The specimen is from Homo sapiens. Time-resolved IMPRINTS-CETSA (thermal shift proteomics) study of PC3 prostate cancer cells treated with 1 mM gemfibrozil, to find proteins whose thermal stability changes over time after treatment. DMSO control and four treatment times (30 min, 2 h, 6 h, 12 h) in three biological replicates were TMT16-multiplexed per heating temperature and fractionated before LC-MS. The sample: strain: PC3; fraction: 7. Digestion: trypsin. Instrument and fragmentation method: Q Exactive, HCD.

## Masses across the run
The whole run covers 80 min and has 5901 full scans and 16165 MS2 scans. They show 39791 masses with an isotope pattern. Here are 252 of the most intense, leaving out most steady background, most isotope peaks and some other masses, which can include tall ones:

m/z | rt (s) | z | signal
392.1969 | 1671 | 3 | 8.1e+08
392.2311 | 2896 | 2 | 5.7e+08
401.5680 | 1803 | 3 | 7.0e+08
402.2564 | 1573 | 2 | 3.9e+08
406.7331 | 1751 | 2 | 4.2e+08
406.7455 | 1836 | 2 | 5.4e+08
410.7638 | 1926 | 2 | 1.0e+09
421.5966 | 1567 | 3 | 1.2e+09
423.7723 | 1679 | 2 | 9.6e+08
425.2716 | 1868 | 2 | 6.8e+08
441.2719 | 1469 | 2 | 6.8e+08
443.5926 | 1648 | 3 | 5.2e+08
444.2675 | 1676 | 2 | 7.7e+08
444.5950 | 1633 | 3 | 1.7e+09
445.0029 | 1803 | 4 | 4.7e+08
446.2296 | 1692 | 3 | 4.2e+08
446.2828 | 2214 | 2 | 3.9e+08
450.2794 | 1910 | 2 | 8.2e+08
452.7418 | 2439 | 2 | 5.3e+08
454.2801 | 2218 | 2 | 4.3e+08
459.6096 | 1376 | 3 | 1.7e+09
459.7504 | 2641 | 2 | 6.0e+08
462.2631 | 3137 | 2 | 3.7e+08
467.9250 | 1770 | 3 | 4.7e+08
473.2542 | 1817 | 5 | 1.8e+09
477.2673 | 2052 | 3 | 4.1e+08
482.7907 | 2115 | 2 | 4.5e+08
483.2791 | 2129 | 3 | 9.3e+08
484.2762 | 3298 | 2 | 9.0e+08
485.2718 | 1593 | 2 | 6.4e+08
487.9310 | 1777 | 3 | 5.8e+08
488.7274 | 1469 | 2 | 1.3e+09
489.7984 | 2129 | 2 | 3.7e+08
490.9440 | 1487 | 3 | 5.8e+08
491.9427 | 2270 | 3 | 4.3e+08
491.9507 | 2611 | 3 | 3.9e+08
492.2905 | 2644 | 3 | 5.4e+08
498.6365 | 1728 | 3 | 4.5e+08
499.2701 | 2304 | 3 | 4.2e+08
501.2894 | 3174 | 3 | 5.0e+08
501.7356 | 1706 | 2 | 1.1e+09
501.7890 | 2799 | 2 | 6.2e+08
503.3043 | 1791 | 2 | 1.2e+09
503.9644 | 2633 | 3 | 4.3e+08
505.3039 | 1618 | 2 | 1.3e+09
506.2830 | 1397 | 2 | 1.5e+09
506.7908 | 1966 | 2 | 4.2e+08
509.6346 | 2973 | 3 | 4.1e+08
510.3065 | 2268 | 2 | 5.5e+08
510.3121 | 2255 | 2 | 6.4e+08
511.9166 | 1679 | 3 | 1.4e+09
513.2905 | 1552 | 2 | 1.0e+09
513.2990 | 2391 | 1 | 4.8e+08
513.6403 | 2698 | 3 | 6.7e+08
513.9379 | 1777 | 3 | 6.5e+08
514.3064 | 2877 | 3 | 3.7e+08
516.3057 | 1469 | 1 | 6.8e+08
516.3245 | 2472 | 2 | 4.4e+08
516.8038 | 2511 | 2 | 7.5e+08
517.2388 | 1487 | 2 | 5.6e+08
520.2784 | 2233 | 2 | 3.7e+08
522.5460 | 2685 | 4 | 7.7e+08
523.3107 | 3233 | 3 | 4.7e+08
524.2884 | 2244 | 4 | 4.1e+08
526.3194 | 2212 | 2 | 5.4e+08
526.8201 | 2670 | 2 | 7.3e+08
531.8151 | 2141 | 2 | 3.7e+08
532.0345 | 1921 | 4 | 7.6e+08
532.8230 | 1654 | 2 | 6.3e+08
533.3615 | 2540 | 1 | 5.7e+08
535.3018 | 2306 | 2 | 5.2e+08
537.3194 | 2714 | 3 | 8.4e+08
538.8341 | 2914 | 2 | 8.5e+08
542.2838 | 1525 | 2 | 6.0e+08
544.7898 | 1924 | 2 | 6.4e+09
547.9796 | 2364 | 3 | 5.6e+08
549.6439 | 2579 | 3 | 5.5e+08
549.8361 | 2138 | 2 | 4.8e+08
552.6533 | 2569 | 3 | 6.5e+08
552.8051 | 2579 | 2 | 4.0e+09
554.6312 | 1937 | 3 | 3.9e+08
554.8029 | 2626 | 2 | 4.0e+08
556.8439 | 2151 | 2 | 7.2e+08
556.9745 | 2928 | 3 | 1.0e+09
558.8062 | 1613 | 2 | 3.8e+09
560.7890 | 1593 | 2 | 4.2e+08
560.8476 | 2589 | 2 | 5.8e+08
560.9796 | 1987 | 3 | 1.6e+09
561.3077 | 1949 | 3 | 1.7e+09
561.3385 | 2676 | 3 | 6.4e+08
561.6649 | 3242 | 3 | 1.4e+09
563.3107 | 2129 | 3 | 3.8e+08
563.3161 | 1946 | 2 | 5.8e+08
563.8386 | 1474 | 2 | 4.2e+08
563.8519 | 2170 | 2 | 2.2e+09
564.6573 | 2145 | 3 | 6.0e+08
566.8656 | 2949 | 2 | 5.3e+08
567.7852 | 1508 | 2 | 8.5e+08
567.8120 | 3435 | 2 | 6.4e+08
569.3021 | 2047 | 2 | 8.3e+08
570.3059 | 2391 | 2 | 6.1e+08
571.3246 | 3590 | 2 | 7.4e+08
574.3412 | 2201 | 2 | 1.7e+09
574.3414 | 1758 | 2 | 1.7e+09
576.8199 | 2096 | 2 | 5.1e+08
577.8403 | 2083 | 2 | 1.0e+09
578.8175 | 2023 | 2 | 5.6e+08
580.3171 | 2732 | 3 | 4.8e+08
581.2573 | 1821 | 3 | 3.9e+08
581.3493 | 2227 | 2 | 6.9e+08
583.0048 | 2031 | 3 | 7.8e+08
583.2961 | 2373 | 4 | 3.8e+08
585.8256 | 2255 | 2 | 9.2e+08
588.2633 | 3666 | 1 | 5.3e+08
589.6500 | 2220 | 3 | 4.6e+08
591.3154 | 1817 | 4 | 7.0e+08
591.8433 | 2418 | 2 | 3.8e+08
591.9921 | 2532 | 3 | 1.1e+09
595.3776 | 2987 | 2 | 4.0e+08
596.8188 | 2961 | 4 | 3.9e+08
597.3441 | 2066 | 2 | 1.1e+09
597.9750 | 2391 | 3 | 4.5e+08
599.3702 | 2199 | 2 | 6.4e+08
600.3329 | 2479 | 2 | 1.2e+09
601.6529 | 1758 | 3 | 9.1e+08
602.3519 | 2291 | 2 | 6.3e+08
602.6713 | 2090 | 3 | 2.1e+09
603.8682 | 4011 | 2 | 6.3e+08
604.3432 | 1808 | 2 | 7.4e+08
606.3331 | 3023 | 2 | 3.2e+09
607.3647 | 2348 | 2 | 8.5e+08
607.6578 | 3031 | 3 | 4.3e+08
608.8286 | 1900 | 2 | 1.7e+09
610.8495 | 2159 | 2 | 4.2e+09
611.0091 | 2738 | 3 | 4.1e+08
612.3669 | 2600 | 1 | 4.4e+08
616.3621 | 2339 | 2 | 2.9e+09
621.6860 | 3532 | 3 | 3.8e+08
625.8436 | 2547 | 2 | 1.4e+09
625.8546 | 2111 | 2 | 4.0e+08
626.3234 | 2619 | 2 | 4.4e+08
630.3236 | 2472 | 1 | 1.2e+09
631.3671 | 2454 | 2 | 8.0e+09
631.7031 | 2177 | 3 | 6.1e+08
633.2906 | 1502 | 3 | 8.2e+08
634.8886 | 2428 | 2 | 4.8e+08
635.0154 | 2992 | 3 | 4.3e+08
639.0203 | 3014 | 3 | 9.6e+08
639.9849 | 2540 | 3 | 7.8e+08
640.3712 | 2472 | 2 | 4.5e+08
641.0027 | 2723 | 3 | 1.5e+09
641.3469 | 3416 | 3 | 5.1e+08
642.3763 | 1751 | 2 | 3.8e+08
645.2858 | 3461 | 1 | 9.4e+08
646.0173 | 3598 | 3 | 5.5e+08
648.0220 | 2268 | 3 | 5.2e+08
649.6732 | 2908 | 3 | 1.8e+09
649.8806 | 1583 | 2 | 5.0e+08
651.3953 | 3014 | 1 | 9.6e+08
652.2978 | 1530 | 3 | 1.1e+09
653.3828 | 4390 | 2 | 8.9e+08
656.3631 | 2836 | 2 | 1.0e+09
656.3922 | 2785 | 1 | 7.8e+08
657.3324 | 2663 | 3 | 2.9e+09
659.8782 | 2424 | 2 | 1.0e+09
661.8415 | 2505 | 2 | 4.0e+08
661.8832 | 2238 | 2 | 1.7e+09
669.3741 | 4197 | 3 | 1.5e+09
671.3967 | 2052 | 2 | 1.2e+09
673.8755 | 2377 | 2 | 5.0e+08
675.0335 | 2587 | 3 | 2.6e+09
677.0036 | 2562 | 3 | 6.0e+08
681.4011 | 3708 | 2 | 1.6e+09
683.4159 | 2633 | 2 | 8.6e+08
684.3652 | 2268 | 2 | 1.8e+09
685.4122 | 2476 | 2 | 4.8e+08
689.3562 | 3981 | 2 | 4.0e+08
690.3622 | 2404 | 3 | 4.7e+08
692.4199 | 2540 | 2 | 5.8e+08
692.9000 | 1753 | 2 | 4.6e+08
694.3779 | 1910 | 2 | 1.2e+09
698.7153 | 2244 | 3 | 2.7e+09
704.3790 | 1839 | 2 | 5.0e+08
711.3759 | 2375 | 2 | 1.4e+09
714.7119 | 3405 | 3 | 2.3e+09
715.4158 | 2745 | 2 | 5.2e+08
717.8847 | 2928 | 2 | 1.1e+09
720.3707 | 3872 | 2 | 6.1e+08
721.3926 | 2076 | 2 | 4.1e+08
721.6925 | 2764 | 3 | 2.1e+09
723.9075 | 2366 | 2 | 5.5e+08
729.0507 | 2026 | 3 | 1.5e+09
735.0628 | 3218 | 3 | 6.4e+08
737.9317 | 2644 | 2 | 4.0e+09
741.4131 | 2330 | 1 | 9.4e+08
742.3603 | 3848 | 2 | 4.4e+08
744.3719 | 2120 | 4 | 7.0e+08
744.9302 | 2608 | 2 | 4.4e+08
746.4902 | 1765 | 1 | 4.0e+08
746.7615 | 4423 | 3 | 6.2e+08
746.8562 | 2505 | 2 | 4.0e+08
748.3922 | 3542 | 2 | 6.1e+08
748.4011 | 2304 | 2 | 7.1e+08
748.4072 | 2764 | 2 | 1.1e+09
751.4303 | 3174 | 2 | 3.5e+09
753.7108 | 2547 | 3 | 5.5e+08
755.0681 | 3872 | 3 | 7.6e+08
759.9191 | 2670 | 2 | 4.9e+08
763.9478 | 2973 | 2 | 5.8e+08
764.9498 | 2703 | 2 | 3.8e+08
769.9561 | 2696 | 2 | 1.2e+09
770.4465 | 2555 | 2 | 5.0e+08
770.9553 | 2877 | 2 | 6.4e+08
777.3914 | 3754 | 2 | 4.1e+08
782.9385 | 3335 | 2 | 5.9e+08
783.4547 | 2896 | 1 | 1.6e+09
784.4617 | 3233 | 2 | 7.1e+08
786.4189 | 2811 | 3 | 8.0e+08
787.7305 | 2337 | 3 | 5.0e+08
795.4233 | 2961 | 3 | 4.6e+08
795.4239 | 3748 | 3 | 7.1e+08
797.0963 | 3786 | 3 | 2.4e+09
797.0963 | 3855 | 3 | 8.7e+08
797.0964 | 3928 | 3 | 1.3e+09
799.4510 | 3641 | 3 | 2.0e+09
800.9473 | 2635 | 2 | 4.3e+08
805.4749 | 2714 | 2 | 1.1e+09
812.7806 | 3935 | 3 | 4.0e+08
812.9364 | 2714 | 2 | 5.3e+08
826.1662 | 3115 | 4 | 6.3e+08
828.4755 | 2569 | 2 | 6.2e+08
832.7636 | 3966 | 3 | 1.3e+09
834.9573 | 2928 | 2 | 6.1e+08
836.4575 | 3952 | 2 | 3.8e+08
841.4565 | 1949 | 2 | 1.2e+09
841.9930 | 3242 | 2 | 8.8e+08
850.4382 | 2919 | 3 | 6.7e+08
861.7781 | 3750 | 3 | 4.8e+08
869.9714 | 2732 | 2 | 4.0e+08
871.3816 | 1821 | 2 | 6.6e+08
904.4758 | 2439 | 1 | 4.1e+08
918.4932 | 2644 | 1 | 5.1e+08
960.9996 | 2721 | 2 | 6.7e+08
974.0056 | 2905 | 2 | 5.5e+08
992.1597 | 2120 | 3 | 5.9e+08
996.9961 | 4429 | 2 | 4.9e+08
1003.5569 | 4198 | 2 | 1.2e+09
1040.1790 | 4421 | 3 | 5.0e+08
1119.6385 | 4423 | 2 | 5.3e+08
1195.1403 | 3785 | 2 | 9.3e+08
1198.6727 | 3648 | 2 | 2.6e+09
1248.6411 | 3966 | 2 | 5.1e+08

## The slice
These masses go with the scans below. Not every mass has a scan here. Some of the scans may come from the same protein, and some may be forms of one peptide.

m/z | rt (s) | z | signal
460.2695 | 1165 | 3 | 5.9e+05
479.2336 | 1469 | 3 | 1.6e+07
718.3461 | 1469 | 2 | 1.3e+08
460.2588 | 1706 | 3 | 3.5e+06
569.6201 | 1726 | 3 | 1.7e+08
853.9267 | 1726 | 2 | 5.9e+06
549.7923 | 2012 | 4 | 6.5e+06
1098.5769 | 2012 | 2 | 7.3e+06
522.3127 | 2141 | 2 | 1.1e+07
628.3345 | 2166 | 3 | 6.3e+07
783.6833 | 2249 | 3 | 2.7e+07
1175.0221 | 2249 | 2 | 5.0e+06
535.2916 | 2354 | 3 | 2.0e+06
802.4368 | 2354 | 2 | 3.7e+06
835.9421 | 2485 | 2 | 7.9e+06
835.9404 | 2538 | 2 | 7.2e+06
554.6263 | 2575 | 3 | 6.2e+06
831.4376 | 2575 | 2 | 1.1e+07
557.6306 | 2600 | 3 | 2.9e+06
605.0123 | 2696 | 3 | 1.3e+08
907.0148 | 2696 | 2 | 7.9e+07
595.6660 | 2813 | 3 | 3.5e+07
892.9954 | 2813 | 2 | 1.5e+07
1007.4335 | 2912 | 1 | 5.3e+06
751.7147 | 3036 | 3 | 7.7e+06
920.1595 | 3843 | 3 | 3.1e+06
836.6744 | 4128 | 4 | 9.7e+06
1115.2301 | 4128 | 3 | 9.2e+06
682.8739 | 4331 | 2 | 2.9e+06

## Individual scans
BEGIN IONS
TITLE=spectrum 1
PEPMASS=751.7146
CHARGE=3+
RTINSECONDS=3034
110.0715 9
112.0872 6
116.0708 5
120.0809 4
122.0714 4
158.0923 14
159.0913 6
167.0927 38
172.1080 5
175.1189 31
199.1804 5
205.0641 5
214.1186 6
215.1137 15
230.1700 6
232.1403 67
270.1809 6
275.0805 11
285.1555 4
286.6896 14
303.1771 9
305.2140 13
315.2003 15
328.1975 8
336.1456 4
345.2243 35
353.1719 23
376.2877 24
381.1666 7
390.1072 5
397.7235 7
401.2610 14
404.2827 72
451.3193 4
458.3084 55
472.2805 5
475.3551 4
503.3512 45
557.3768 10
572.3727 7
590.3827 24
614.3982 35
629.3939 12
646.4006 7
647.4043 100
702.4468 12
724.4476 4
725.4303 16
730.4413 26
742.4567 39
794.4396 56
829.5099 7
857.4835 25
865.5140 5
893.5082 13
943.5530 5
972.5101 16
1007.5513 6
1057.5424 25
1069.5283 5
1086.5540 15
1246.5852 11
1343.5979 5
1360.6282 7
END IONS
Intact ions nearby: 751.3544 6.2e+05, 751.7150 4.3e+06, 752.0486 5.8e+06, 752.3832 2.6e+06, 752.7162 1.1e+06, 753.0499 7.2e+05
Assigned peaks: {"y1": 175.12, "y2": 232.14, "y3": 345.22, "y4": 458.31, "y5": 557.38, "y6": 614.40, "y7": 742.46, "y8": 857.48, "y9": 972.51, "y10": 1086.55, "y11": 1246.59, "y12": 1360.63, "b1": 404.28, "b2": 503.35, "b3": 590.38, "b4": 647.40, "b5": 794.44, "b6": 893.51, "b7": 1007.55, "y1-NH3": 158.09, "y2-NH3": 215.11, "y3-NH3": 328.20, "y7-NH3": 725.43, "y10-NH3": 1069.53, "y12-NH3": 1343.60, "b3-H2O": 572.37, "b4-H2O": 629.39, "b5-CH4SO": 730.44, "b6-CH4SO": 829.51, "b7-CH4SO": 943.55, "a1": 376.29, "a2": 475.36, "a6": 865.51, "int GM(+15.99)": 205.06, "int VN": 214.12, "int GVL": 270.18, "int NC(+57.02)": 275.08, "int QGV": 285.16, "int C(+57.02)ND": 390.11, "imm(R-NH3)": 112.09, "intact tag": 305.21}
Likeliest peptide: (+304.21)-VVSGM(+15.99)VNC(+57.02)NDDQGVLLGR (0.99)
Protein: Protein-glutamine gamma-glutamyltransferase 2 (TGM2, P21980)

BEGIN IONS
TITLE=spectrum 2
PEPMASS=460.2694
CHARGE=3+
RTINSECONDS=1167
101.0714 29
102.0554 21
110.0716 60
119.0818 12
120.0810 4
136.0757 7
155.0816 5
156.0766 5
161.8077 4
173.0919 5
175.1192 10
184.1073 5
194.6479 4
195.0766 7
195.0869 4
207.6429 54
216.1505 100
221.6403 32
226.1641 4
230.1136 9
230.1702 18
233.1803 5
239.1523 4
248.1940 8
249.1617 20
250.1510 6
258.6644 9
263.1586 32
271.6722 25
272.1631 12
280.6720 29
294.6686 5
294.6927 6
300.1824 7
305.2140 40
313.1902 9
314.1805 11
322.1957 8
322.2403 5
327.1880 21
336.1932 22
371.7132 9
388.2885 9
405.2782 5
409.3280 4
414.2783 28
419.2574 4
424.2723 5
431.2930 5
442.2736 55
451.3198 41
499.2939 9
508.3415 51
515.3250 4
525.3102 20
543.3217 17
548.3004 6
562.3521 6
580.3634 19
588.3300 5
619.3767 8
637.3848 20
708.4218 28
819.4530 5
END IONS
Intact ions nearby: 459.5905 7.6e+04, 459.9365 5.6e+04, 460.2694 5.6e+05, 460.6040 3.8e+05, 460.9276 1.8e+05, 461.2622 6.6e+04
Assigned peaks: {"y1": 451.32, "y1 2+": 226.16, "y2": 508.34, "y3": 637.38, "y4": 708.42, "b1": 442.27, "b1 2+": 221.64, "b2": 543.32, "b2 2+": 272.16, "b3 2+": 336.19, "b4 2+": 371.71, "y3-H2O": 619.38, "y5-NH3": 819.45, "b2-H2O": 525.31, "b2-H2O 2+": 263.16, "b3-H2O 2+": 327.19, "a1": 414.28, "a2": 515.33, "int TQ": 230.11, "imm(Q)": 101.07, "imm(E)": 102.06, "imm(H)": 110.07, "intact tag": 305.21}
Likeliest peptide: (+304.21)-HTQAEGK(+304.21) (0.99)
Protein: Acylphosphatase-1 (ACYP1, P07311)

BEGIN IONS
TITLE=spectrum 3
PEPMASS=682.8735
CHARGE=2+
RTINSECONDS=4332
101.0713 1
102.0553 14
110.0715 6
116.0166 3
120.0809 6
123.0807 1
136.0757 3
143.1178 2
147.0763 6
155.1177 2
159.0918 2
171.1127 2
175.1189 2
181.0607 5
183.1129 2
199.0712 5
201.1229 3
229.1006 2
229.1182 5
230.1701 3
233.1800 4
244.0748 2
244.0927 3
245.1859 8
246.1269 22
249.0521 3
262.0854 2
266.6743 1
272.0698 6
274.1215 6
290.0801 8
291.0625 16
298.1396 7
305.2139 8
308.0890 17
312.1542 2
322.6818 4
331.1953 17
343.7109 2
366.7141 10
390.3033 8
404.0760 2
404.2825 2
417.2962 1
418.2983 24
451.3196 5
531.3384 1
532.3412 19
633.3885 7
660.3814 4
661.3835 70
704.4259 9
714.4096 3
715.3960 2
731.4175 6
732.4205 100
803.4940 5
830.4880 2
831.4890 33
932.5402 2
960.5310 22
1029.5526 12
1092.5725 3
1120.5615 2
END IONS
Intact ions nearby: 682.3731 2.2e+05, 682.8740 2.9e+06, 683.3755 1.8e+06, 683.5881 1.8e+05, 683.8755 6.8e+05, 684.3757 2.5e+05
Assigned peaks: {"y2": 245.19, "b1": 418.30, "b2": 532.34, "b3": 661.38, "b4": 732.42, "b5": 831.49, "b6": 960.53, "b7": 1120.56, "b4-H2O": 714.41, "b4-NH3": 715.40, "a1": 390.30, "a3": 633.39, "a4": 704.43, "a5": 803.49, "a6": 932.54, "a7": 1092.57, "int AV-CO": 143.12, "int AV": 171.11, "int VE-CO": 201.12, "int VE": 229.12, "int NE": 244.09, "int C(+57.02)L-CO": 246.13, "int EC(+57.02)-CO": 262.09, "int EC(+57.02)-H2O": 272.07, "int C(+57.02)L": 274.12, "int EC(+57.02)": 290.08, "imm(E)": 102.06, "intact tag": 305.21}
Likeliest peptide: (+304.21)-INEAVEC(+57.02)LL (0.99)
Protein: Bifunctional glutamate/proline--tRNA ligase (EPRS1, P07814)

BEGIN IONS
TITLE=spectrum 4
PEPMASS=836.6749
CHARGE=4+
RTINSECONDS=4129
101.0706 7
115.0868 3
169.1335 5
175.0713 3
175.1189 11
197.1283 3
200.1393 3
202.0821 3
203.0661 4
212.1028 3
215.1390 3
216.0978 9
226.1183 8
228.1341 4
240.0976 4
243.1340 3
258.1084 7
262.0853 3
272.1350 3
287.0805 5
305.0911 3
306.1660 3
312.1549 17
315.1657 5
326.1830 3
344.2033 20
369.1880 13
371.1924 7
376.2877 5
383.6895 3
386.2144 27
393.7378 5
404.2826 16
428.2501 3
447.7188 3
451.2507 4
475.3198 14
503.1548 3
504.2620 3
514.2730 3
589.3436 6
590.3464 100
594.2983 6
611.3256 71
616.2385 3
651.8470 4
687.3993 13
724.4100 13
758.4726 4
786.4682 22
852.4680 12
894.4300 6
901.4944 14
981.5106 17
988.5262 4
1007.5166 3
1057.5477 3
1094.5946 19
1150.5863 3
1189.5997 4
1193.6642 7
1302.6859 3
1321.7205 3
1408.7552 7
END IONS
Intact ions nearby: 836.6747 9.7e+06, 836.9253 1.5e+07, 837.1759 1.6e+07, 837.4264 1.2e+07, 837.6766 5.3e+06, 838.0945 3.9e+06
Assigned peaks: {"y1": 175.12, "y3": 386.21, "y4": 514.27, "y5": 611.33, "y5 2+": 306.17, "y6": 724.41, "y7": 852.47, "y8": 981.51, "y9": 1094.59, "y10": 1193.66, "y11": 1321.72, "y12": 1408.76, "b1": 404.28, "b2": 475.32, "b3": 590.35, "b4": 687.40, "b5": 786.47, "b6": 901.49, "b7": 988.53, "b9": 1189.60, "b10": 1302.69, "y2-NH3": 272.14, "y3-NH3": 369.19, "y5-NH3": 594.30, "b8-H2O": 1057.55, "a1": 376.29, "a5": 758.47, "int PV-CO": 169.13, "int SS": 175.07, "int PV": 197.13, "int NL-CO": 200.14, "int SN": 202.08, "int DS": 203.07, "int PN": 212.10, "int IE-CO": 215.14, "int SQ": 216.10, "int PQ": 226.12, "int NL": 228.13, "int EQ-H2O": 240.10, "int IE": 243.13, "int EQ": 258.11, "int TC(+57.02)": 262.09, "int C(+57.02)GS-H2O": 287.08, "int C(+57.02)GS": 305.09, "int DPV": 312.15, "int SNL": 315.17, "int IEQ": 371.19, "int ISQV": 428.25, "imm(Q)": 101.07}
Likeliest peptide: (+304.21)-VADPVDSSNLDTC(+57.02)GSISQVIEQLPQPNR (0.99)
Protein: TP53-binding protein 1 (TP53BP1, Q12888)

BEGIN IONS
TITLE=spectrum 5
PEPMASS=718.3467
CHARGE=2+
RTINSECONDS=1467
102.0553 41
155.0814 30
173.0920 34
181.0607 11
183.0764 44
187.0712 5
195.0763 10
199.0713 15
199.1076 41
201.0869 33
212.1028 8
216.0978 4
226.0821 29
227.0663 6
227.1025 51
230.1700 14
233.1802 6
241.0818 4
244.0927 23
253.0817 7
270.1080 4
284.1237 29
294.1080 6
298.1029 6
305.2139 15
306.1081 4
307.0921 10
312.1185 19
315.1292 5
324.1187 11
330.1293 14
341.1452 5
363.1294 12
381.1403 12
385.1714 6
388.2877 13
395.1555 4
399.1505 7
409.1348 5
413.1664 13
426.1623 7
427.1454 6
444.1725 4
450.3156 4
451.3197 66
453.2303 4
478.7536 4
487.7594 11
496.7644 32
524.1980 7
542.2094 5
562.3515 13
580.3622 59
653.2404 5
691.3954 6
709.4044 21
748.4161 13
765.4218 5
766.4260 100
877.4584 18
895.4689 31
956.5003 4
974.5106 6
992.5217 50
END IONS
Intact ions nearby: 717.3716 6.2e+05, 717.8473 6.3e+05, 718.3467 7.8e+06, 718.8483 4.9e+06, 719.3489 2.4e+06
Assigned peaks: {"y1": 451.32, "y2": 580.36, "y3": 709.40, "y4": 766.43, "y5": 895.47, "y6": 992.52, "y6 2+": 496.76, "b2": 201.09, "b3": 330.13, "b4": 444.17, "y2-H2O": 562.35, "y3-H2O": 691.40, "y4-H2O": 748.42, "y5-H2O": 877.46, "y6-H2O": 974.51, "y6-H2O 2+": 487.76, "b2-H2O": 183.08, "b3-H2O": 312.12, "b4-H2O": 426.16, "b4-NH3": 427.15, "b5-NH3": 524.20, "b6-NH3": 653.24, "a1": 102.06, "a2": 173.09, "int EG": 187.07, "int PE-CO": 199.11, "int NP": 212.10, "int EN-CO": 216.10, "int EN-H2O": 226.08, "int PE": 227.10, "int EN": 244.09, "int PEG": 284.12, "int AEN": 315.13, "int ENP": 341.15, "int PEGE": 413.17, "int PEGEE": 542.21, "intact tag": 305.21}
Likeliest peptide: EAENPEGEEK(+304.21) (0.99)
Protein: Hepatoma-derived growth factor (HDGF, P51858)

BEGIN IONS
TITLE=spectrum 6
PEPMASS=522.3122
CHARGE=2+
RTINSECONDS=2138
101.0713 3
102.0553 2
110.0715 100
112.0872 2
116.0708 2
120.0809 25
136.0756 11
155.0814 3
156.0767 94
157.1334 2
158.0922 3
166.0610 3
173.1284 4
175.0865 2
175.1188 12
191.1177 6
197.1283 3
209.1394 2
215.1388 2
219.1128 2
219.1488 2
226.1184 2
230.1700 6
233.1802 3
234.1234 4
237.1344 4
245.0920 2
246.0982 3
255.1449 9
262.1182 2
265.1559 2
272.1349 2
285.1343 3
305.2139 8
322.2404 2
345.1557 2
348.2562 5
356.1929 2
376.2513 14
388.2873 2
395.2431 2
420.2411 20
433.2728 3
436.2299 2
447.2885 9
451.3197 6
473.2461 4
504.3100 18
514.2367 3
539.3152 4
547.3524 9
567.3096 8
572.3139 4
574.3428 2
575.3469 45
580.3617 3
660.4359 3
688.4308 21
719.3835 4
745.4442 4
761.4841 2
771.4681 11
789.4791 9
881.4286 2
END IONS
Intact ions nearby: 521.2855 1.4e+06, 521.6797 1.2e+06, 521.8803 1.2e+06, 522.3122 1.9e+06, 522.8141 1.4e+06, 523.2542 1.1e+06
Assigned peaks: {"y1": 156.08, "y2": 255.14, "y3": 356.19, "b1": 376.25, "b2": 447.29, "b3": 504.31, "b4": 575.35, "b5": 688.43, "b6": 789.48, "y2-H2O": 237.13, "b6-H2O": 771.47, "a1": 348.26, "a4": 547.35, "a5": 660.44, "a6": 761.48, "int LT-H2O": 197.13, "int LT": 215.14, "imm(H)": 110.07, "intact tag": 305.21}
Likeliest peptide: (+304.21)-AAGALTVH (0.99)
Protein: Protein MEMO1 (MEMO1, Q9Y316)

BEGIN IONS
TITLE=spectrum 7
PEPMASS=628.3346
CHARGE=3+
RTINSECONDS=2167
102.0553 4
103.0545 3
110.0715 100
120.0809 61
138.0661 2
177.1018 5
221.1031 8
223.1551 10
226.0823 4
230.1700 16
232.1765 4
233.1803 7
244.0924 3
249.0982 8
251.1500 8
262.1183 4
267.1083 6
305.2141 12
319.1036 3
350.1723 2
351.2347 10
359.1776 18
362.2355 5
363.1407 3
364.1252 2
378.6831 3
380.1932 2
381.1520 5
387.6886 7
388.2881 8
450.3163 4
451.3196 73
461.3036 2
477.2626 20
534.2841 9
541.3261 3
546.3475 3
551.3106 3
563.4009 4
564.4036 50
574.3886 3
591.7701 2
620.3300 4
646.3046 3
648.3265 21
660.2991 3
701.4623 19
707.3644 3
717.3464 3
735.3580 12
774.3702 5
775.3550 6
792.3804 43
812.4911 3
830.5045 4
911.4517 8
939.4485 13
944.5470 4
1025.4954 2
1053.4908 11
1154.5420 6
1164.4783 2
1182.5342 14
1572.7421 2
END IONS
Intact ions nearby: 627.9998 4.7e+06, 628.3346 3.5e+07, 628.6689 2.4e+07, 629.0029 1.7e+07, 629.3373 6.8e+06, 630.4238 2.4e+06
Assigned peaks: {"y1": 451.32, "y2": 564.40, "y3": 701.46, "y3 2+": 351.23, "y4": 830.50, "y5": 944.55, "b1": 362.24, "b2": 477.26, "b3": 534.28, "b4": 648.33, "b5": 735.36, "b6": 792.38, "b7": 939.45, "b8": 1053.49, "b9": 1182.53, "b10 2+": 660.30, "y4-H2O": 812.49, "b5-H2O": 717.35, "b6-H2O": 774.37, "b6-NH3": 775.36, "a4": 620.33, "a5": 707.36, "a7": 911.45, "a8": 1025.50, "a9": 1154.54, "int HL-CO": 223.16, "int NE-H2O": 226.08, "int NE": 244.09, "int EH-H2O": 249.10, "int HL": 251.15, "int FN": 262.12, "int EH": 267.11, "int NEH-H2O": 363.14, "int EHL": 380.19, "int NEH": 381.15, "imm(E)": 102.06, "imm(H)": 110.07, "imm(F)": 120.08, "intact tag": 305.21}
Likeliest peptide: (+304.21)-GDGNSGFNEHLK(+304.21) (0.99)
Protein: TP53-binding protein 1 (TP53BP1, Q12888)

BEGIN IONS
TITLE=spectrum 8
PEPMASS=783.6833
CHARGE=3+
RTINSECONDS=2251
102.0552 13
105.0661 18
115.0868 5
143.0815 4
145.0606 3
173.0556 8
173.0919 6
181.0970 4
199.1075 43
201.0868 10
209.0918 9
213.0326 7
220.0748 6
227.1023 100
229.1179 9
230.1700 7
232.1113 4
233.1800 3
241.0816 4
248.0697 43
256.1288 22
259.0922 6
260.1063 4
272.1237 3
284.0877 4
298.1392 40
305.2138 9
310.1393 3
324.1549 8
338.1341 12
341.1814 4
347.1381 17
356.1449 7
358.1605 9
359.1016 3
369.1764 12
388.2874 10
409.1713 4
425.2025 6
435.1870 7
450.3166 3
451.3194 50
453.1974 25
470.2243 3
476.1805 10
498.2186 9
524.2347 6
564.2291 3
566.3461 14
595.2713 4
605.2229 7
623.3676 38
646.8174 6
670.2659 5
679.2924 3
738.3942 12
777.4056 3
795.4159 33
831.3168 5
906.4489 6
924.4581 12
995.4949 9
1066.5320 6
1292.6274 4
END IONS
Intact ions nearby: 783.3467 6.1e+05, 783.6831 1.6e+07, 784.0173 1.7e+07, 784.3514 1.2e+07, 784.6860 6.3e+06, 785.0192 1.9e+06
Assigned peaks: {"y1": 451.32, "y2": 566.35, "y3": 623.37, "y4": 738.39, "y5": 795.42, "y6": 924.46, "y7": 995.49, "y8": 1066.53, "y10": 1292.63, "y10 2+": 646.82, "b2": 248.07, "b3": 347.14, "b4": 476.18, "b5": 605.22, "b7": 831.32, "y5-H2O": 777.41, "y6-H2O": 906.45, "a2": 220.07, "int EAA": 272.12, "int PEA": 298.14, "int PEP": 324.15, "int EEP-H2O": 338.13, "int EEP": 356.14, "int VEE": 358.16, "int PEAA": 369.18, "int EPEP": 453.20, "int PEAAE": 498.22, "int PEPEA": 524.23, "int PEPEAA": 595.27, "int PEPEPE": 679.29, "imm(E)": 102.06, "intact tag": 305.21}
Likeliest peptide: SC(+57.02)VEEPEPEPEAAEGDGDK(+304.21) (0.99)
Protein: Hepatoma-derived growth factor (HDGF, P51858)

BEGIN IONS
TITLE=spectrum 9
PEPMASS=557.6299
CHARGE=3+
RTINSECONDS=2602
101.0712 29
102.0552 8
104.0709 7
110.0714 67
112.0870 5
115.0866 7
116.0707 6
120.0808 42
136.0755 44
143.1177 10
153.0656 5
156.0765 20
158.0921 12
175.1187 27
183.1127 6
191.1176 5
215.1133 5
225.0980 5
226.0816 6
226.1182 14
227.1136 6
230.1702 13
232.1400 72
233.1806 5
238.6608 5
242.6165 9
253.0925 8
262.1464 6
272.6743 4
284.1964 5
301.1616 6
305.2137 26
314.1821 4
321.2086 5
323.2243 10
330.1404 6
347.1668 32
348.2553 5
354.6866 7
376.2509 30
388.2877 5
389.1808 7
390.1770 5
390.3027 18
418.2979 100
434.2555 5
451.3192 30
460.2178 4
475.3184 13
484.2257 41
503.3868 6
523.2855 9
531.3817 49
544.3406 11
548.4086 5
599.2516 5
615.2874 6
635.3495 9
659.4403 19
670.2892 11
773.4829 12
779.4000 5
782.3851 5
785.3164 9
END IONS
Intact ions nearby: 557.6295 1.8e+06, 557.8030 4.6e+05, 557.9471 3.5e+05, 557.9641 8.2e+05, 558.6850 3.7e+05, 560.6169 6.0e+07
Assigned peaks: {"y1": 175.12, "y2": 232.14, "y3": 347.17, "y4": 484.23, "y4 2+": 242.62, "y5": 599.25, "y6": 670.29, "y7": 785.32, "b1": 418.30, "b2": 531.38, "b3": 659.44, "b4": 773.48, "y1-NH3": 158.09, "y2-NH3": 215.11, "y3-NH3": 330.14, "a1": 390.30, "a2": 503.39, "int N(+0.98)H-CO": 225.10, "int N(+0.98)H": 253.09, "imm(Q)": 101.07, "imm(H)": 110.07, "imm(R-NH3)": 112.09, "intact tag": 305.21}
Likeliest peptide: (+304.21)-LIQNLDAN(+0.98)HDGR (0.99)
Protein: Protein S100-A16 (S100A16, Q96FQ6)

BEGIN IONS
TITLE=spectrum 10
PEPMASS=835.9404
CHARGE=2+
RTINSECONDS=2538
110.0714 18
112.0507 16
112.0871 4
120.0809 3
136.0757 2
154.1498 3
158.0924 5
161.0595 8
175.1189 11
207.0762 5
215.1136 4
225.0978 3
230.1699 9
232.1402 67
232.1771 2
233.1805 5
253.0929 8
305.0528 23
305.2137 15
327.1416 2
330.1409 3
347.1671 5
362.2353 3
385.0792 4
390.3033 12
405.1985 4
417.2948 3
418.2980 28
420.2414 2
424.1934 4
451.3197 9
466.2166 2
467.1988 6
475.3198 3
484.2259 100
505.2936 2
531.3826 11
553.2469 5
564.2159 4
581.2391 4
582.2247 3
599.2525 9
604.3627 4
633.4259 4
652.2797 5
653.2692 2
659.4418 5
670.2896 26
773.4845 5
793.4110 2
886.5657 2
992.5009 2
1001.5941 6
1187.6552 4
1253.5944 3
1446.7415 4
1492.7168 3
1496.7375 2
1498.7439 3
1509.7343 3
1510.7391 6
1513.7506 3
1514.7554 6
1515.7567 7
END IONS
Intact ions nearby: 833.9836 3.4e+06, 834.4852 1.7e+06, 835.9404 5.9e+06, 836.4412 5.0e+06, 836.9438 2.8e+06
Same neutral mass as scan 9, in a different charge state. The peaks in common include scan 9's b3, b4, y1, y2, y3, y4, y5 and y6.
Assigned peaks: {"y1": 175.12, "y2": 232.14, "y3": 347.17, "y4": 484.23, "y5": 599.25, "y6": 670.29, "y11": 1253.59, "b1": 418.30, "b2": 531.38, "b3": 659.44, "b4": 773.48, "b5": 886.57, "b6": 1001.59, "b8": 1187.66, "y1-NH3": 158.09, "y2-NH3": 215.11, "y3-NH3": 330.14, "y4-H2O": 466.22, "y4-NH3": 467.20, "y5-H2O": 581.24, "y5-NH3": 582.22, "y6-H2O": 652.28, "y6-NH3": 653.27, "a1": 390.30, "int N(+0.98)H-CO": 225.10, "int N(+0.98)H": 253.09, "imm(H)": 110.07, "imm(R-NH3)": 112.09, "intact tag": 305.21}
Likeliest peptide: (+304.21)-LIQNLDAN(+0.98)HDGR (0.99)
Protein: Protein S100-A16 (S100A16, Q96FQ6)

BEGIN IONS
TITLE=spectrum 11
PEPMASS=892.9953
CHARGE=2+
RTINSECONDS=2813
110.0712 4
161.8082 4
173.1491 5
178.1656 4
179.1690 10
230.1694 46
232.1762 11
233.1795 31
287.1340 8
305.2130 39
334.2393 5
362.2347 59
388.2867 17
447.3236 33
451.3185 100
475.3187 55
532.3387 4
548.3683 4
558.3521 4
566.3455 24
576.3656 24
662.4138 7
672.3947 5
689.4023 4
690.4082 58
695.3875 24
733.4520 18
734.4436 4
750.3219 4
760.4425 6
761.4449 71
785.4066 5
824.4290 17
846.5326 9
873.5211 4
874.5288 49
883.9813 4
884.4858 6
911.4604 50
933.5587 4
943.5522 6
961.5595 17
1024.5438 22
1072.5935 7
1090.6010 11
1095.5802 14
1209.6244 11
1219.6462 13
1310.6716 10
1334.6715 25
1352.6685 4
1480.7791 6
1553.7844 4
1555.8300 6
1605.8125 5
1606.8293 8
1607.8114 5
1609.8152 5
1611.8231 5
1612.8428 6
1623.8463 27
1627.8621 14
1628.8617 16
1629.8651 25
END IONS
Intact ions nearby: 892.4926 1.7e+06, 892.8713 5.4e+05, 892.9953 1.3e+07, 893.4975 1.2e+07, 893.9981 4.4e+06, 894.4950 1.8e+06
Assigned peaks: {"y1": 451.32, "y2": 566.35, "y3": 695.39, "y4": 824.43, "y5": 911.46, "y6": 1024.54, "y7": 1095.58, "y8": 1209.62, "y9": 1310.67, "b1": 362.23, "b2": 475.32, "b3": 576.37, "b4": 690.41, "b5": 761.44, "b6": 874.53, "b7": 961.56, "b8": 1090.60, "b9": 1219.65, "b10": 1334.67, "b3-H2O": 558.35, "b4-H2O": 672.39, "b7-H2O": 943.55, "b8-H2O": 1072.59, "a1": 334.24, "a2": 447.32, "a3": 548.37, "a4": 662.41, "a5": 733.45, "a6": 846.53, "prec-H2O 2+": 883.98, "prec-NH3 2+": 884.49, "int TNA": 287.13, "intact tag": 305.21}
Likeliest peptide: (+304.21)-GITNALSEEDK(+304.21) (0.99)
Protein: Bifunctional glutamate/proline--tRNA ligase (EPRS1, P07814)

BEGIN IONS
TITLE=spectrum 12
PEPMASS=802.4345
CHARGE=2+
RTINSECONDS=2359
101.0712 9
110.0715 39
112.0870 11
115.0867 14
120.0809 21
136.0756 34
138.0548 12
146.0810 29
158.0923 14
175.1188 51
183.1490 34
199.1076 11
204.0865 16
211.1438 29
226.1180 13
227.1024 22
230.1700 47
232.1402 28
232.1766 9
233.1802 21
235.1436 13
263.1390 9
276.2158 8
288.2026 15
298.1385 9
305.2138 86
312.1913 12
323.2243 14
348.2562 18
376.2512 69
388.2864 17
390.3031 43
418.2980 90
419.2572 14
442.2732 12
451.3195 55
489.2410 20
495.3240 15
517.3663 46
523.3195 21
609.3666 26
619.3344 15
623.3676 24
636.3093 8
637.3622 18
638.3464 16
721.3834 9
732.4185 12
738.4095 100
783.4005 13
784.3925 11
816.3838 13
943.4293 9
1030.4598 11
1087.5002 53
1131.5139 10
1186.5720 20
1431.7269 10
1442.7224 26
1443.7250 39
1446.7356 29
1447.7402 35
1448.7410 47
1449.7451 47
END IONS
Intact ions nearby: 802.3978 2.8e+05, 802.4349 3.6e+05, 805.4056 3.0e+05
Assigned peaks: {"y1": 175.12, "y2": 232.14, "y4": 489.24, "y7": 816.38, "y10": 1087.50, "y11": 1186.57, "b1": 418.30, "b2": 517.37, "y1-NH3": 158.09, "a1": 390.30, "imm(Q)": 101.07, "imm(R-NH3)": 112.09, "intact tag": 305.21}
Likeliest peptide: (+304.21)-IVPSSPTEQEGR (0.99)
Protein: TP53-binding protein 1 (TP53BP1, Q12888)

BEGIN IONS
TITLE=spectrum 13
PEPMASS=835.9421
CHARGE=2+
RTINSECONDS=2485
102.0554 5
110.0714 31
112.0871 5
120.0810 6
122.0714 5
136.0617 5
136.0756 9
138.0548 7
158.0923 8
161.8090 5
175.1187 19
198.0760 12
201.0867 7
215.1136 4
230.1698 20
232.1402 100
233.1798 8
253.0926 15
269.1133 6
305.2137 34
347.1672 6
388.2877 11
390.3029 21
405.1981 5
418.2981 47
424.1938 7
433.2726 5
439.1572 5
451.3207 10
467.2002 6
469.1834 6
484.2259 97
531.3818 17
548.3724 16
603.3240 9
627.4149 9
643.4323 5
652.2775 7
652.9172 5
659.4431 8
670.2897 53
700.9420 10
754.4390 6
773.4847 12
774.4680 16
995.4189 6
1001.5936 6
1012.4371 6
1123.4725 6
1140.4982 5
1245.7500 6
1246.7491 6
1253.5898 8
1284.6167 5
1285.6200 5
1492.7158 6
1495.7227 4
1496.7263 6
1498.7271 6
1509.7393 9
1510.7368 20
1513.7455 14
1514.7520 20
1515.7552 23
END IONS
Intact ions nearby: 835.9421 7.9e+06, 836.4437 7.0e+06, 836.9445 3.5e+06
The same neutral mass as scan 9, at another charge, but 2 min earlier. Recurring here: that scan's b2, b3, b4, y1, y2, y3, y4 and y6.
Assigned peaks: {"y1": 175.12, "y2": 232.14, "y3": 347.17, "y4": 484.23, "y6": 670.29, "y9": 1012.44, "y10": 1140.50, "y11": 1253.59, "b1": 418.30, "b2": 531.38, "b3": 659.44, "b4": 773.48, "b6": 1001.59, "y1-NH3": 158.09, "y2-NH3": 215.11, "y4-NH3": 467.20, "y6-H2O": 652.28, "y9-NH3": 995.42, "y10-NH3": 1123.47, "a1": 390.30, "int N(+0.98)H": 253.09, "int DAN(+0.98)H": 439.16, "imm(H)": 110.07, "imm(R-NH3)": 112.09, "intact tag": 305.21}
Likeliest peptide: (+304.21)-LIQNLDAN(+0.98)HDGR (0.99)
Protein: Protein S100-A16 (S100A16, Q96FQ6)

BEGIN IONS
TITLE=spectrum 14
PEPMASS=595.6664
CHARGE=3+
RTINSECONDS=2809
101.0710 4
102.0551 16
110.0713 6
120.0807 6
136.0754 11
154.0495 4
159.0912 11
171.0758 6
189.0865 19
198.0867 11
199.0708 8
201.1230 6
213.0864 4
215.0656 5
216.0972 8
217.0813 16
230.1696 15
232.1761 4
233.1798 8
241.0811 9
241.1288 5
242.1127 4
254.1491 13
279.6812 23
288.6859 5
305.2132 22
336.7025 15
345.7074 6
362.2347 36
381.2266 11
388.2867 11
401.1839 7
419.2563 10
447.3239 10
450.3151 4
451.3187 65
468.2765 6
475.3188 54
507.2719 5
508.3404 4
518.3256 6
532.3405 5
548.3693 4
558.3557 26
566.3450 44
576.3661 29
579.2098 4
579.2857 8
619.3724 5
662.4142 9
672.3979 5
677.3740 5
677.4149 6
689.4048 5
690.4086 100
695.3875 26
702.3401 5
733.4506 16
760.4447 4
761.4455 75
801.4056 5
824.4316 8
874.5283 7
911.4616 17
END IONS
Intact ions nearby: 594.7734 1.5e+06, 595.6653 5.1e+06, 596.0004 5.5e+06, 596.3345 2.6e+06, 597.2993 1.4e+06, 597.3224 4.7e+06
The same neutral mass as scan 11, in a different charge state and at about the same time. Shared peaks include scan 11's b4, b5, b6, y1, y2, y3, y4 and y5.
Assigned peaks: {"y1": 451.32, "y2": 566.35, "y3": 695.39, "y4": 824.43, "y5": 911.46, "b1": 362.23, "b2": 475.32, "b3": 576.37, "b4": 690.41, "b5": 761.45, "b6": 874.53, "y3-H2O": 677.37, "b3-H2O": 558.36, "b4-H2O": 672.40, "a2": 447.32, "a3": 548.37, "a4": 662.41, "a5": 733.45, "int SE-CO": 189.09, "int TN-H2O": 198.09, "int SE-H2O": 199.07, "int LS": 201.12, "int TN": 216.10, "int SE": 217.08, "imm(E)": 102.06, "intact tag": 305.21}
Likeliest peptide: (+304.21)-GITNALSEEDK(+304.21) (0.99)
Protein: Bifunctional glutamate/proline--tRNA ligase (EPRS1, P07814)

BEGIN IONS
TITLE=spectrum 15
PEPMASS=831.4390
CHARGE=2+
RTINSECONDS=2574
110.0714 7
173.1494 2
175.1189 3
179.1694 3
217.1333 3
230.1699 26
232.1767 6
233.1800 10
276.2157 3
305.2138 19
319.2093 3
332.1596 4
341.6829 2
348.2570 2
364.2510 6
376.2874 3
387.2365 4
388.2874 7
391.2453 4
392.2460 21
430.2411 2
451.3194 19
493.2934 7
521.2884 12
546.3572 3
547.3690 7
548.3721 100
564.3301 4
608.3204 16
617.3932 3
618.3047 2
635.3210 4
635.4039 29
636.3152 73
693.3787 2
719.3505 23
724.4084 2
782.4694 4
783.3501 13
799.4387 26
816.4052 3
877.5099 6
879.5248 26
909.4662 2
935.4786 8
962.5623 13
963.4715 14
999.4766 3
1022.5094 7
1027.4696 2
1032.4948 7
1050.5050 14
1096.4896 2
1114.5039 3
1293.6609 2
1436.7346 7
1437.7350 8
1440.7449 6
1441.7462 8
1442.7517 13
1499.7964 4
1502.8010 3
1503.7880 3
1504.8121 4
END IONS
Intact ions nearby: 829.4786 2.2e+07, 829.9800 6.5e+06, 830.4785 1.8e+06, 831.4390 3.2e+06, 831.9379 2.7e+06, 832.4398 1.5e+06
Assigned peaks: {"y1": 451.32, "y2": 548.37, "y3": 635.40, "y4": 782.47, "y5": 879.52, "b1": 392.25, "b2": 521.29, "b3": 636.32, "b4": 783.35, "b6": 1027.47, "b7": 1114.50, "y3-H2O": 617.39, "y6-CH4SO": 962.56, "b3-H2O": 618.30, "b4-CH4SO": 719.35, "b5-CH4SO": 816.41, "b6-CH4SO": 963.47, "b7-CH4SO": 1050.51, "b7-H2O": 1096.49, "a1": 364.25, "a2": 493.29, "a3": 608.32, "a6": 999.48, "prec-CH4SO 2+": 799.44, "int PFS": 332.16, "intact tag": 305.21}
Likeliest peptide: (+304.21)-SEDM(+15.99)PFSPK(+304.21) (0.99)
Protein: TP53-binding protein 1 (TP53BP1, Q12888)

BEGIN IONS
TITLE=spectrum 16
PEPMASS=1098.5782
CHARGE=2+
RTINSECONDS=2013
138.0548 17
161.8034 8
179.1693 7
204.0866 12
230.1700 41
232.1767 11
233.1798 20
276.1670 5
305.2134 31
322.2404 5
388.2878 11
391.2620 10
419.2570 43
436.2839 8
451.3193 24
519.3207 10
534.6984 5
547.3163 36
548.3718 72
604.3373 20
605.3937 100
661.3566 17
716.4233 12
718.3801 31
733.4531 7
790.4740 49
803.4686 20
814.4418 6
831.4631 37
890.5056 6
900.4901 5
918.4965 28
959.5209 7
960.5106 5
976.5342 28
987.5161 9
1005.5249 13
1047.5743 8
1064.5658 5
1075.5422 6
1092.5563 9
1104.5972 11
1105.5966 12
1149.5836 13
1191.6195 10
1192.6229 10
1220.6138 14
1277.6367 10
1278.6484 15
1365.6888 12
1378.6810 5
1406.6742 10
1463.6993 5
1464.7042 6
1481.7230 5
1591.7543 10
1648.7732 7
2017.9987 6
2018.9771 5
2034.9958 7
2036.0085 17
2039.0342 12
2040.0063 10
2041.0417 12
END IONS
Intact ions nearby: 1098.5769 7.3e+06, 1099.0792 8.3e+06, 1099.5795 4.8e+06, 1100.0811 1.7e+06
Assigned peaks: {"y1": 451.32, "y2": 548.37, "y3": 605.39, "y4": 733.45, "y5": 790.47, "y7": 976.53, "y8": 1047.57, "y9": 1104.60, "y10": 1191.62, "y11": 1278.65, "y12": 1365.69, "b1": 419.26, "b2": 547.32, "b3": 604.34, "b4": 661.36, "b5": 718.38, "b6": 831.46, "b7": 918.50, "b8": 1005.52, "b9": 1092.56, "b10": 1149.58, "b11": 1220.61, "b12": 1277.64, "b13": 1406.67, "b14": 1463.70, "b15": 1591.75, "b16": 1648.77, "y4-NH3": 716.42, "y7-NH3": 959.52, "b6-NH3": 814.44, "b7-H2O": 900.49, "b8-H2O": 987.52, "b9-NH3": 1075.54, "a1": 391.26, "a2": 519.32, "a6": 803.47, "a7": 890.51, "a9": 1064.57, "a11": 1192.62, "a13": 1378.68, "intact tag": 305.21, "y9 iso1": 1105.60, "b14 iso1": 1464.70}
Likeliest peptide: (+304.21)-NQGGGLSSSGAGEGQGPK(+304.21) (0.99)
Protein: Bifunctional glutamate/proline--tRNA ligase (EPRS1, P07814)

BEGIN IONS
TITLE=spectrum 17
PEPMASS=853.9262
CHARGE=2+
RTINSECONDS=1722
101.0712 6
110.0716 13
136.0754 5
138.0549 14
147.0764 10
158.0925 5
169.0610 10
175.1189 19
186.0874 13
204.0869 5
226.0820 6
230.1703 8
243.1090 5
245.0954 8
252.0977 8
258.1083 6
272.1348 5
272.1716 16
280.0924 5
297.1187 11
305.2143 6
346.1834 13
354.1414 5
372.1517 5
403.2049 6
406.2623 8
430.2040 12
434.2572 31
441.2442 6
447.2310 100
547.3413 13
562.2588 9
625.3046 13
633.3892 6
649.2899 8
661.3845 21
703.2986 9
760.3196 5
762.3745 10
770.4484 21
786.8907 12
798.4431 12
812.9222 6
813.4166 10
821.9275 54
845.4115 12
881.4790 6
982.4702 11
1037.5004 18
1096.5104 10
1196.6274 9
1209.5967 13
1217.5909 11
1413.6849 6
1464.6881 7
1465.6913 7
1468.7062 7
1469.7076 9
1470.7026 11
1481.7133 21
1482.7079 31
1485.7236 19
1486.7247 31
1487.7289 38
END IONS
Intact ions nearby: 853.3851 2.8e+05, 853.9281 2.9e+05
Assigned peaks: {"y1": 175.12, "y3": 346.18, "y4": 447.23, "y5": 562.26, "y6": 649.29, "y7": 762.37, "b1": 434.26, "b2": 547.34, "b3": 661.38, "b4": 798.44, "y1-NH3": 158.09, "y2-NH3": 272.13, "y4-NH3": 430.20, "y9-CH4SO": 982.47, "y10-CH4SO": 1096.51, "y11-CH4SO": 1209.60, "b5-CH4SO": 881.48, "b8-CH4SO": 1196.63, "a1": 406.26, "a3": 633.39, "a4": 770.45, "prec-CH4SO 2+": 821.93, "prec-NH3 2+": 845.41, "imm(H)": 110.07, "intact tag": 305.21}
Likeliest peptide: (+304.21)-ELNHM(+15.99)LSDTGNR (0.99)
Protein: Protein S100-A16 (S100A16, Q96FQ6)

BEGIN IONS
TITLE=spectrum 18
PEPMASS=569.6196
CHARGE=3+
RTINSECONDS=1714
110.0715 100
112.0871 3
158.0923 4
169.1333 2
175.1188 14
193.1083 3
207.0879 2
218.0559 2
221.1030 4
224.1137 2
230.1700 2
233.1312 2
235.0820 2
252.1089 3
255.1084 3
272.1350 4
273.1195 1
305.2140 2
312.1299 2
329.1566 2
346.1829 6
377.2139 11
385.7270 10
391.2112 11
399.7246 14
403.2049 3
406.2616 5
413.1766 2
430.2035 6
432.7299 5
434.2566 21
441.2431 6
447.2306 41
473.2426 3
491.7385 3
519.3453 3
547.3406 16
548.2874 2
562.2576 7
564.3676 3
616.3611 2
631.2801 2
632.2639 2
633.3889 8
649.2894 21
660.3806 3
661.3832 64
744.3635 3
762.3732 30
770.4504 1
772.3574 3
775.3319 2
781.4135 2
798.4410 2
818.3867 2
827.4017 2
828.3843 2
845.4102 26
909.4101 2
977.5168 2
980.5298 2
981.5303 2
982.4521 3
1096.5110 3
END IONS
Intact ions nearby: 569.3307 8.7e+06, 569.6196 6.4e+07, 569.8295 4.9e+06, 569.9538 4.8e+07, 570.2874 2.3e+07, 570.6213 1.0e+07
Same neutral mass as scan 17, in a different charge state and at about the same time. Recurring here: scan 17's b3, b4, y1, y3, y4, y5, y6 and y7.
Assigned peaks: {"y1": 175.12, "y3": 346.18, "y4": 447.23, "y5": 562.26, "y6": 649.29, "y7": 762.37, "y8": 909.41, "b1": 434.26, "b2": 547.34, "b3": 661.38, "b4": 798.44, "b4 2+": 399.72, "b5 2+": 473.24, "y1-NH3": 158.09, "y2-NH3": 272.14, "y3-NH3": 329.16, "y4-NH3": 430.20, "y5-NH3 2+": 273.12, "y6-H2O": 631.28, "y6-NH3": 632.26, "y7-H2O": 744.36, "y8-CH4SO": 845.41, "y10-CH4SO": 1096.51, "b4-NH3": 781.41, "b4-NH3 2+": 391.21, "a1": 406.26, "a2": 519.35, "a3": 633.39, "a4": 770.45, "prec-CH4SO 3+": 548.29, "int NH-CO": 224.11, "int NH": 252.11, "imm(H)": 110.07, "imm(R-NH3)": 112.09, "intact tag": 305.21}
Likeliest peptide: (+304.21)-ELNHM(+15.99)LSDTGNR (0.99)
Protein: Protein S100-A16 (S100A16, Q96FQ6)

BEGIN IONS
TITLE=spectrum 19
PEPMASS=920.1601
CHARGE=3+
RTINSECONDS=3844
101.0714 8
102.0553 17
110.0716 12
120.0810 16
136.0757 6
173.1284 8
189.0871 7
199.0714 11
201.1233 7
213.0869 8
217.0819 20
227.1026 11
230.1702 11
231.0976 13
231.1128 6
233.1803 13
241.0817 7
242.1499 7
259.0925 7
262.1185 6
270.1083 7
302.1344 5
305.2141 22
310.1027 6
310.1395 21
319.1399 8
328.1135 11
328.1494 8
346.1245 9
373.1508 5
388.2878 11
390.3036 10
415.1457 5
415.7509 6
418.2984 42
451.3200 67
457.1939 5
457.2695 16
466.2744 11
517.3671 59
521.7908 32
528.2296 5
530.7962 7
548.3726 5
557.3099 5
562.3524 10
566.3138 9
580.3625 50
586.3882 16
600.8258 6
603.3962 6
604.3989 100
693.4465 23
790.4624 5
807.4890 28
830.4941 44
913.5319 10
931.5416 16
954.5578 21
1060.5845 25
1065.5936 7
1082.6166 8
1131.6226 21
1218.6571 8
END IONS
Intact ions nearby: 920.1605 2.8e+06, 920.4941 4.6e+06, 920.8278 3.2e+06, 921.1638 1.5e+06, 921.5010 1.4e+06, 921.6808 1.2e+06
Assigned peaks: {"y1": 451.32, "y2": 580.36, "y3": 693.45, "y4": 807.49, "y5": 954.56, "y6": 1082.62, "b1": 418.30, "b2": 517.37, "b3": 604.40, "b5": 830.49, "b6": 931.54, "b7": 1060.58, "b8": 1131.62, "b9": 1218.66, "y2-H2O": 562.35, "y4-NH3": 790.46, "y6-NH3": 1065.59, "b3-H2O": 586.39, "b6-H2O": 913.53, "a1": 390.30, "int SL-CO": 173.13, "int SE-CO": 189.09, "int SE-H2O": 199.07, "int SL": 201.12, "int ET-H2O": 213.09, "int SE": 217.08, "int PE": 227.10, "int ET": 231.10, "int EE-H2O": 241.08, "int LQ": 242.15, "int EE": 259.09, "int FN": 262.12, "int TEA": 302.13, "int PET-H2O": 310.14, "int SEE-H2O": 328.11, "int PET": 328.15, "int SEE": 346.12, "int PETE": 457.19, "int PETEA": 528.23, "imm(Q)": 101.07, "imm(E)": 102.06, "imm(F)": 120.08, "intact tag": 305.21}
Likeliest peptide: (+304.21)-LVSPETEASEESLQFNLEK(+304.21) (0.99)
Protein: TP53-binding protein 1 (TP53BP1, Q12888)

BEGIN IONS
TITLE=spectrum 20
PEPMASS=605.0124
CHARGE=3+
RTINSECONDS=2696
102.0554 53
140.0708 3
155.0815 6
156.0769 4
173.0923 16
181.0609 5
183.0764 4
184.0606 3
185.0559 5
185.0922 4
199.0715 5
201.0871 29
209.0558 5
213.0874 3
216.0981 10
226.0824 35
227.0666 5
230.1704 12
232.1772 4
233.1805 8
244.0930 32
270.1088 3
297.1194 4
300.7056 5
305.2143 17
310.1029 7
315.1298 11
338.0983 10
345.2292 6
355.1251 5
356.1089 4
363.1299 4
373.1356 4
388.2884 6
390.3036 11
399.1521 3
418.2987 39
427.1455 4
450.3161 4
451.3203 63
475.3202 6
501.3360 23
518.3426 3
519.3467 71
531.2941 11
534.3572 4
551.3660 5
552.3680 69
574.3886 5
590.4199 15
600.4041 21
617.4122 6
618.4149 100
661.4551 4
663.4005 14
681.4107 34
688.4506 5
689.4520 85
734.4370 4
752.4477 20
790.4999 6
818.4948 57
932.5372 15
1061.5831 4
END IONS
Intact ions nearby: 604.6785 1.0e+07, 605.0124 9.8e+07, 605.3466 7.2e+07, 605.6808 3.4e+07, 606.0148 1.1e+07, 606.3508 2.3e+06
Assigned peaks: {"y1": 451.32, "y2": 552.37, "y3": 681.41, "y4": 752.45, "b1": 418.30, "b2": 519.35, "b3": 618.41, "b4": 689.45, "b5": 818.49, "b6": 932.54, "b7": 1061.58, "y2-H2O": 534.36, "y3-H2O": 663.40, "y4-H2O": 734.44, "b2-H2O": 501.34, "b3-H2O": 600.40, "a1": 390.30, "a3": 590.42, "a4": 661.46, "a5": 790.50, "int AE-CO": 173.09, "int AE-H2O": 183.08, "int AE": 201.09, "int EN-CO": 216.10, "int EN-H2O": 226.08, "int EN": 244.09, "int AEN-H2O": 297.12, "int AEN": 315.13, "int ENE-H2O": 355.13, "int ENE": 373.14, "imm(E)": 102.06, "intact tag": 305.21}
Likeliest peptide: (+304.21)-LTVAENEAETK(+304.21) (0.99)
Protein: Bifunctional glutamate/proline--tRNA ligase (EPRS1, P07814)

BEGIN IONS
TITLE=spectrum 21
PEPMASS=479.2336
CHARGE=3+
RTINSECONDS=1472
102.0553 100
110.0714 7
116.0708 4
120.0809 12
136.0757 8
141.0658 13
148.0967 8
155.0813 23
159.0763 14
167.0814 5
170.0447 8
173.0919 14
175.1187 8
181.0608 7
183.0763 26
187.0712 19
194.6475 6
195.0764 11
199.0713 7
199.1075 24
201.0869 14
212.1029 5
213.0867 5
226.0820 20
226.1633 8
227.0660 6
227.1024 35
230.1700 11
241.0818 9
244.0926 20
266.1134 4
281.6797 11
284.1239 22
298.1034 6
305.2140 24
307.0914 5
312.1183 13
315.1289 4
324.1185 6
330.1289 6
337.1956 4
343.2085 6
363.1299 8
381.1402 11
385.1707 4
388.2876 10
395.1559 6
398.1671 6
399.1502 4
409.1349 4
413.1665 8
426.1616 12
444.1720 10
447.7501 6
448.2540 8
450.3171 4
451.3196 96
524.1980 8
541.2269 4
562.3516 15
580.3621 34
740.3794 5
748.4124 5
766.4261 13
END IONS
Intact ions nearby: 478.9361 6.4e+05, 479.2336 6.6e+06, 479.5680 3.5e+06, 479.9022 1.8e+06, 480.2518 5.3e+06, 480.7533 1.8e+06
The same neutral mass as scan 5, in a different charge state and at about the same time. Shared peaks include that scan's b2, b3, b4, y1, y2 and y4.
Assigned peaks: {"y1": 451.32, "y1 2+": 226.16, "y2": 580.36, "y4": 766.43, "b2": 201.09, "b3": 330.13, "b4": 444.17, "b5": 541.23, "y2-H2O": 562.35, "y2-H2O 2+": 281.68, "y4-H2O": 748.41, "b2-H2O": 183.08, "b3-H2O": 312.12, "b4-H2O": 426.16, "b5-NH3": 524.20, "a1": 102.06, "a2": 173.09, "int EG-CO": 159.08, "int EG": 187.07, "int PE-CO": 199.11, "int NP": 212.10, "int EN-H2O": 226.08, "int PE": 227.10, "int EN": 244.09, "int PEG-H2O": 266.11, "int PEG": 284.12, "int AEN": 315.13, "int NPEG": 398.17, "int PEGE": 413.17, "intact tag": 305.21}
Likeliest peptide: EAENPEGEEK(+304.21) (0.99)
Protein: Hepatoma-derived growth factor (HDGF, P51858)

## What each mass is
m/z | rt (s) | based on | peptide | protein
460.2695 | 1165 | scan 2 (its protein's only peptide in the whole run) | (+304.21)-HTQAEGK(+304.21) | ACYP1 (rests on one peptide)
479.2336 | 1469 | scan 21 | EAENPEGEEK(+304.21) | HDGF
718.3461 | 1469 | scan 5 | EAENPEGEEK(+304.21) | HDGF
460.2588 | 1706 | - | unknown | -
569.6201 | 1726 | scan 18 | (+304.21)-ELNHM(+15.99)LSDTGNR | S100A16
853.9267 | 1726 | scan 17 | (+304.21)-ELNHM(+15.99)LSDTGNR | S100A16
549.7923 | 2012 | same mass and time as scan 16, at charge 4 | (+304.21)-NQGGGLSSSGAGEGQGPK(+304.21) | EPRS1
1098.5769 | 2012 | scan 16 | (+304.21)-NQGGGLSSSGAGEGQGPK(+304.21) | EPRS1
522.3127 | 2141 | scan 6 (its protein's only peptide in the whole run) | (+304.21)-AAGALTVH | MEMO1 (rests on one peptide)
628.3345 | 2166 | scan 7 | (+304.21)-GDGNSGFNEHLK(+304.21) | TP53BP1
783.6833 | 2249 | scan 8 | SC(+57.02)VEEPEPEPEAAEGDGDK(+304.21) | HDGF
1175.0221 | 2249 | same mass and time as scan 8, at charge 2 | SC(+57.02)VEEPEPEPEAAEGDGDK(+304.21) | HDGF
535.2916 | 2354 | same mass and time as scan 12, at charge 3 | (+304.21)-IVPSSPTEQEGR | TP53BP1
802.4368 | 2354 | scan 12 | (+304.21)-IVPSSPTEQEGR | TP53BP1
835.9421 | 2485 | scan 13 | (+304.21)-LIQNLDAN(+0.98)HDGR | S100A16
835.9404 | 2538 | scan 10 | (+304.21)-LIQNLDAN(+0.98)HDGR | S100A16
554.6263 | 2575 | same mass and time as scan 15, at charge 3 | (+304.21)-SEDM(+15.99)PFSPK(+304.21) | TP53BP1
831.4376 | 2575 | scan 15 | (+304.21)-SEDM(+15.99)PFSPK(+304.21) | TP53BP1
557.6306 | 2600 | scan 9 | (+304.21)-LIQNLDAN(+0.98)HDGR | S100A16
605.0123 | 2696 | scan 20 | (+304.21)-LTVAENEAETK(+304.21) | EPRS1
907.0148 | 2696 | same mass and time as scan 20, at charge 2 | (+304.21)-LTVAENEAETK(+304.21) | EPRS1
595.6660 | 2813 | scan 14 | (+304.21)-GITNALSEEDK(+304.21) | EPRS1
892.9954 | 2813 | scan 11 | (+304.21)-GITNALSEEDK(+304.21) | EPRS1
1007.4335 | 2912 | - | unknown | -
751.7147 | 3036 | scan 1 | (+304.21)-VVSGM(+15.99)VNC(+57.02)NDDQGVLLGR | TGM2
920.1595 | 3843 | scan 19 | (+304.21)-LVSPETEASEESLQFNLEK(+304.21) | TP53BP1
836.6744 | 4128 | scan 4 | (+304.21)-VADPVDSSNLDTC(+57.02)GSISQVIEQLPQPNR | TP53BP1
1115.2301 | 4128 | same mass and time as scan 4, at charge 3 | (+304.21)-VADPVDSSNLDTC(+57.02)GSISQVIEQLPQPNR | TP53BP1
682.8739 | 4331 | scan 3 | (+304.21)-INEAVEC(+57.02)LL | EPRS1

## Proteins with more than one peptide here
- Scans 3, 11, 14, 16 and 20: 4 peptides of Bifunctional glutamate/proline--tRNA ligase (EPRS1, P07814). These scans cover residues 850-858, 992-1009, 1310-1320 and 1390-1400 of its 1512 residues.
- Scans 4, 7, 12, 15 and 19: 5 peptides of TP53-binding protein 1 (TP53BP1, Q12888). These scans cover residues 74-85, 89-116, 259-267, 376-387 and 991-1009 of its 1972 residues.
- Scans 5, 8 and 21: 2 peptides of Hepatoma-derived growth factor (HDGF, P51858). These scans cover residues 107-125 and 171-180 of its 240 residues.
- Scans 9, 10, 13, 17 and 18: 2 peptides of Protein S100-A16 (S100A16, Q96FQ6). These scans cover residues 45-56 and 62-73 of its 103 residues.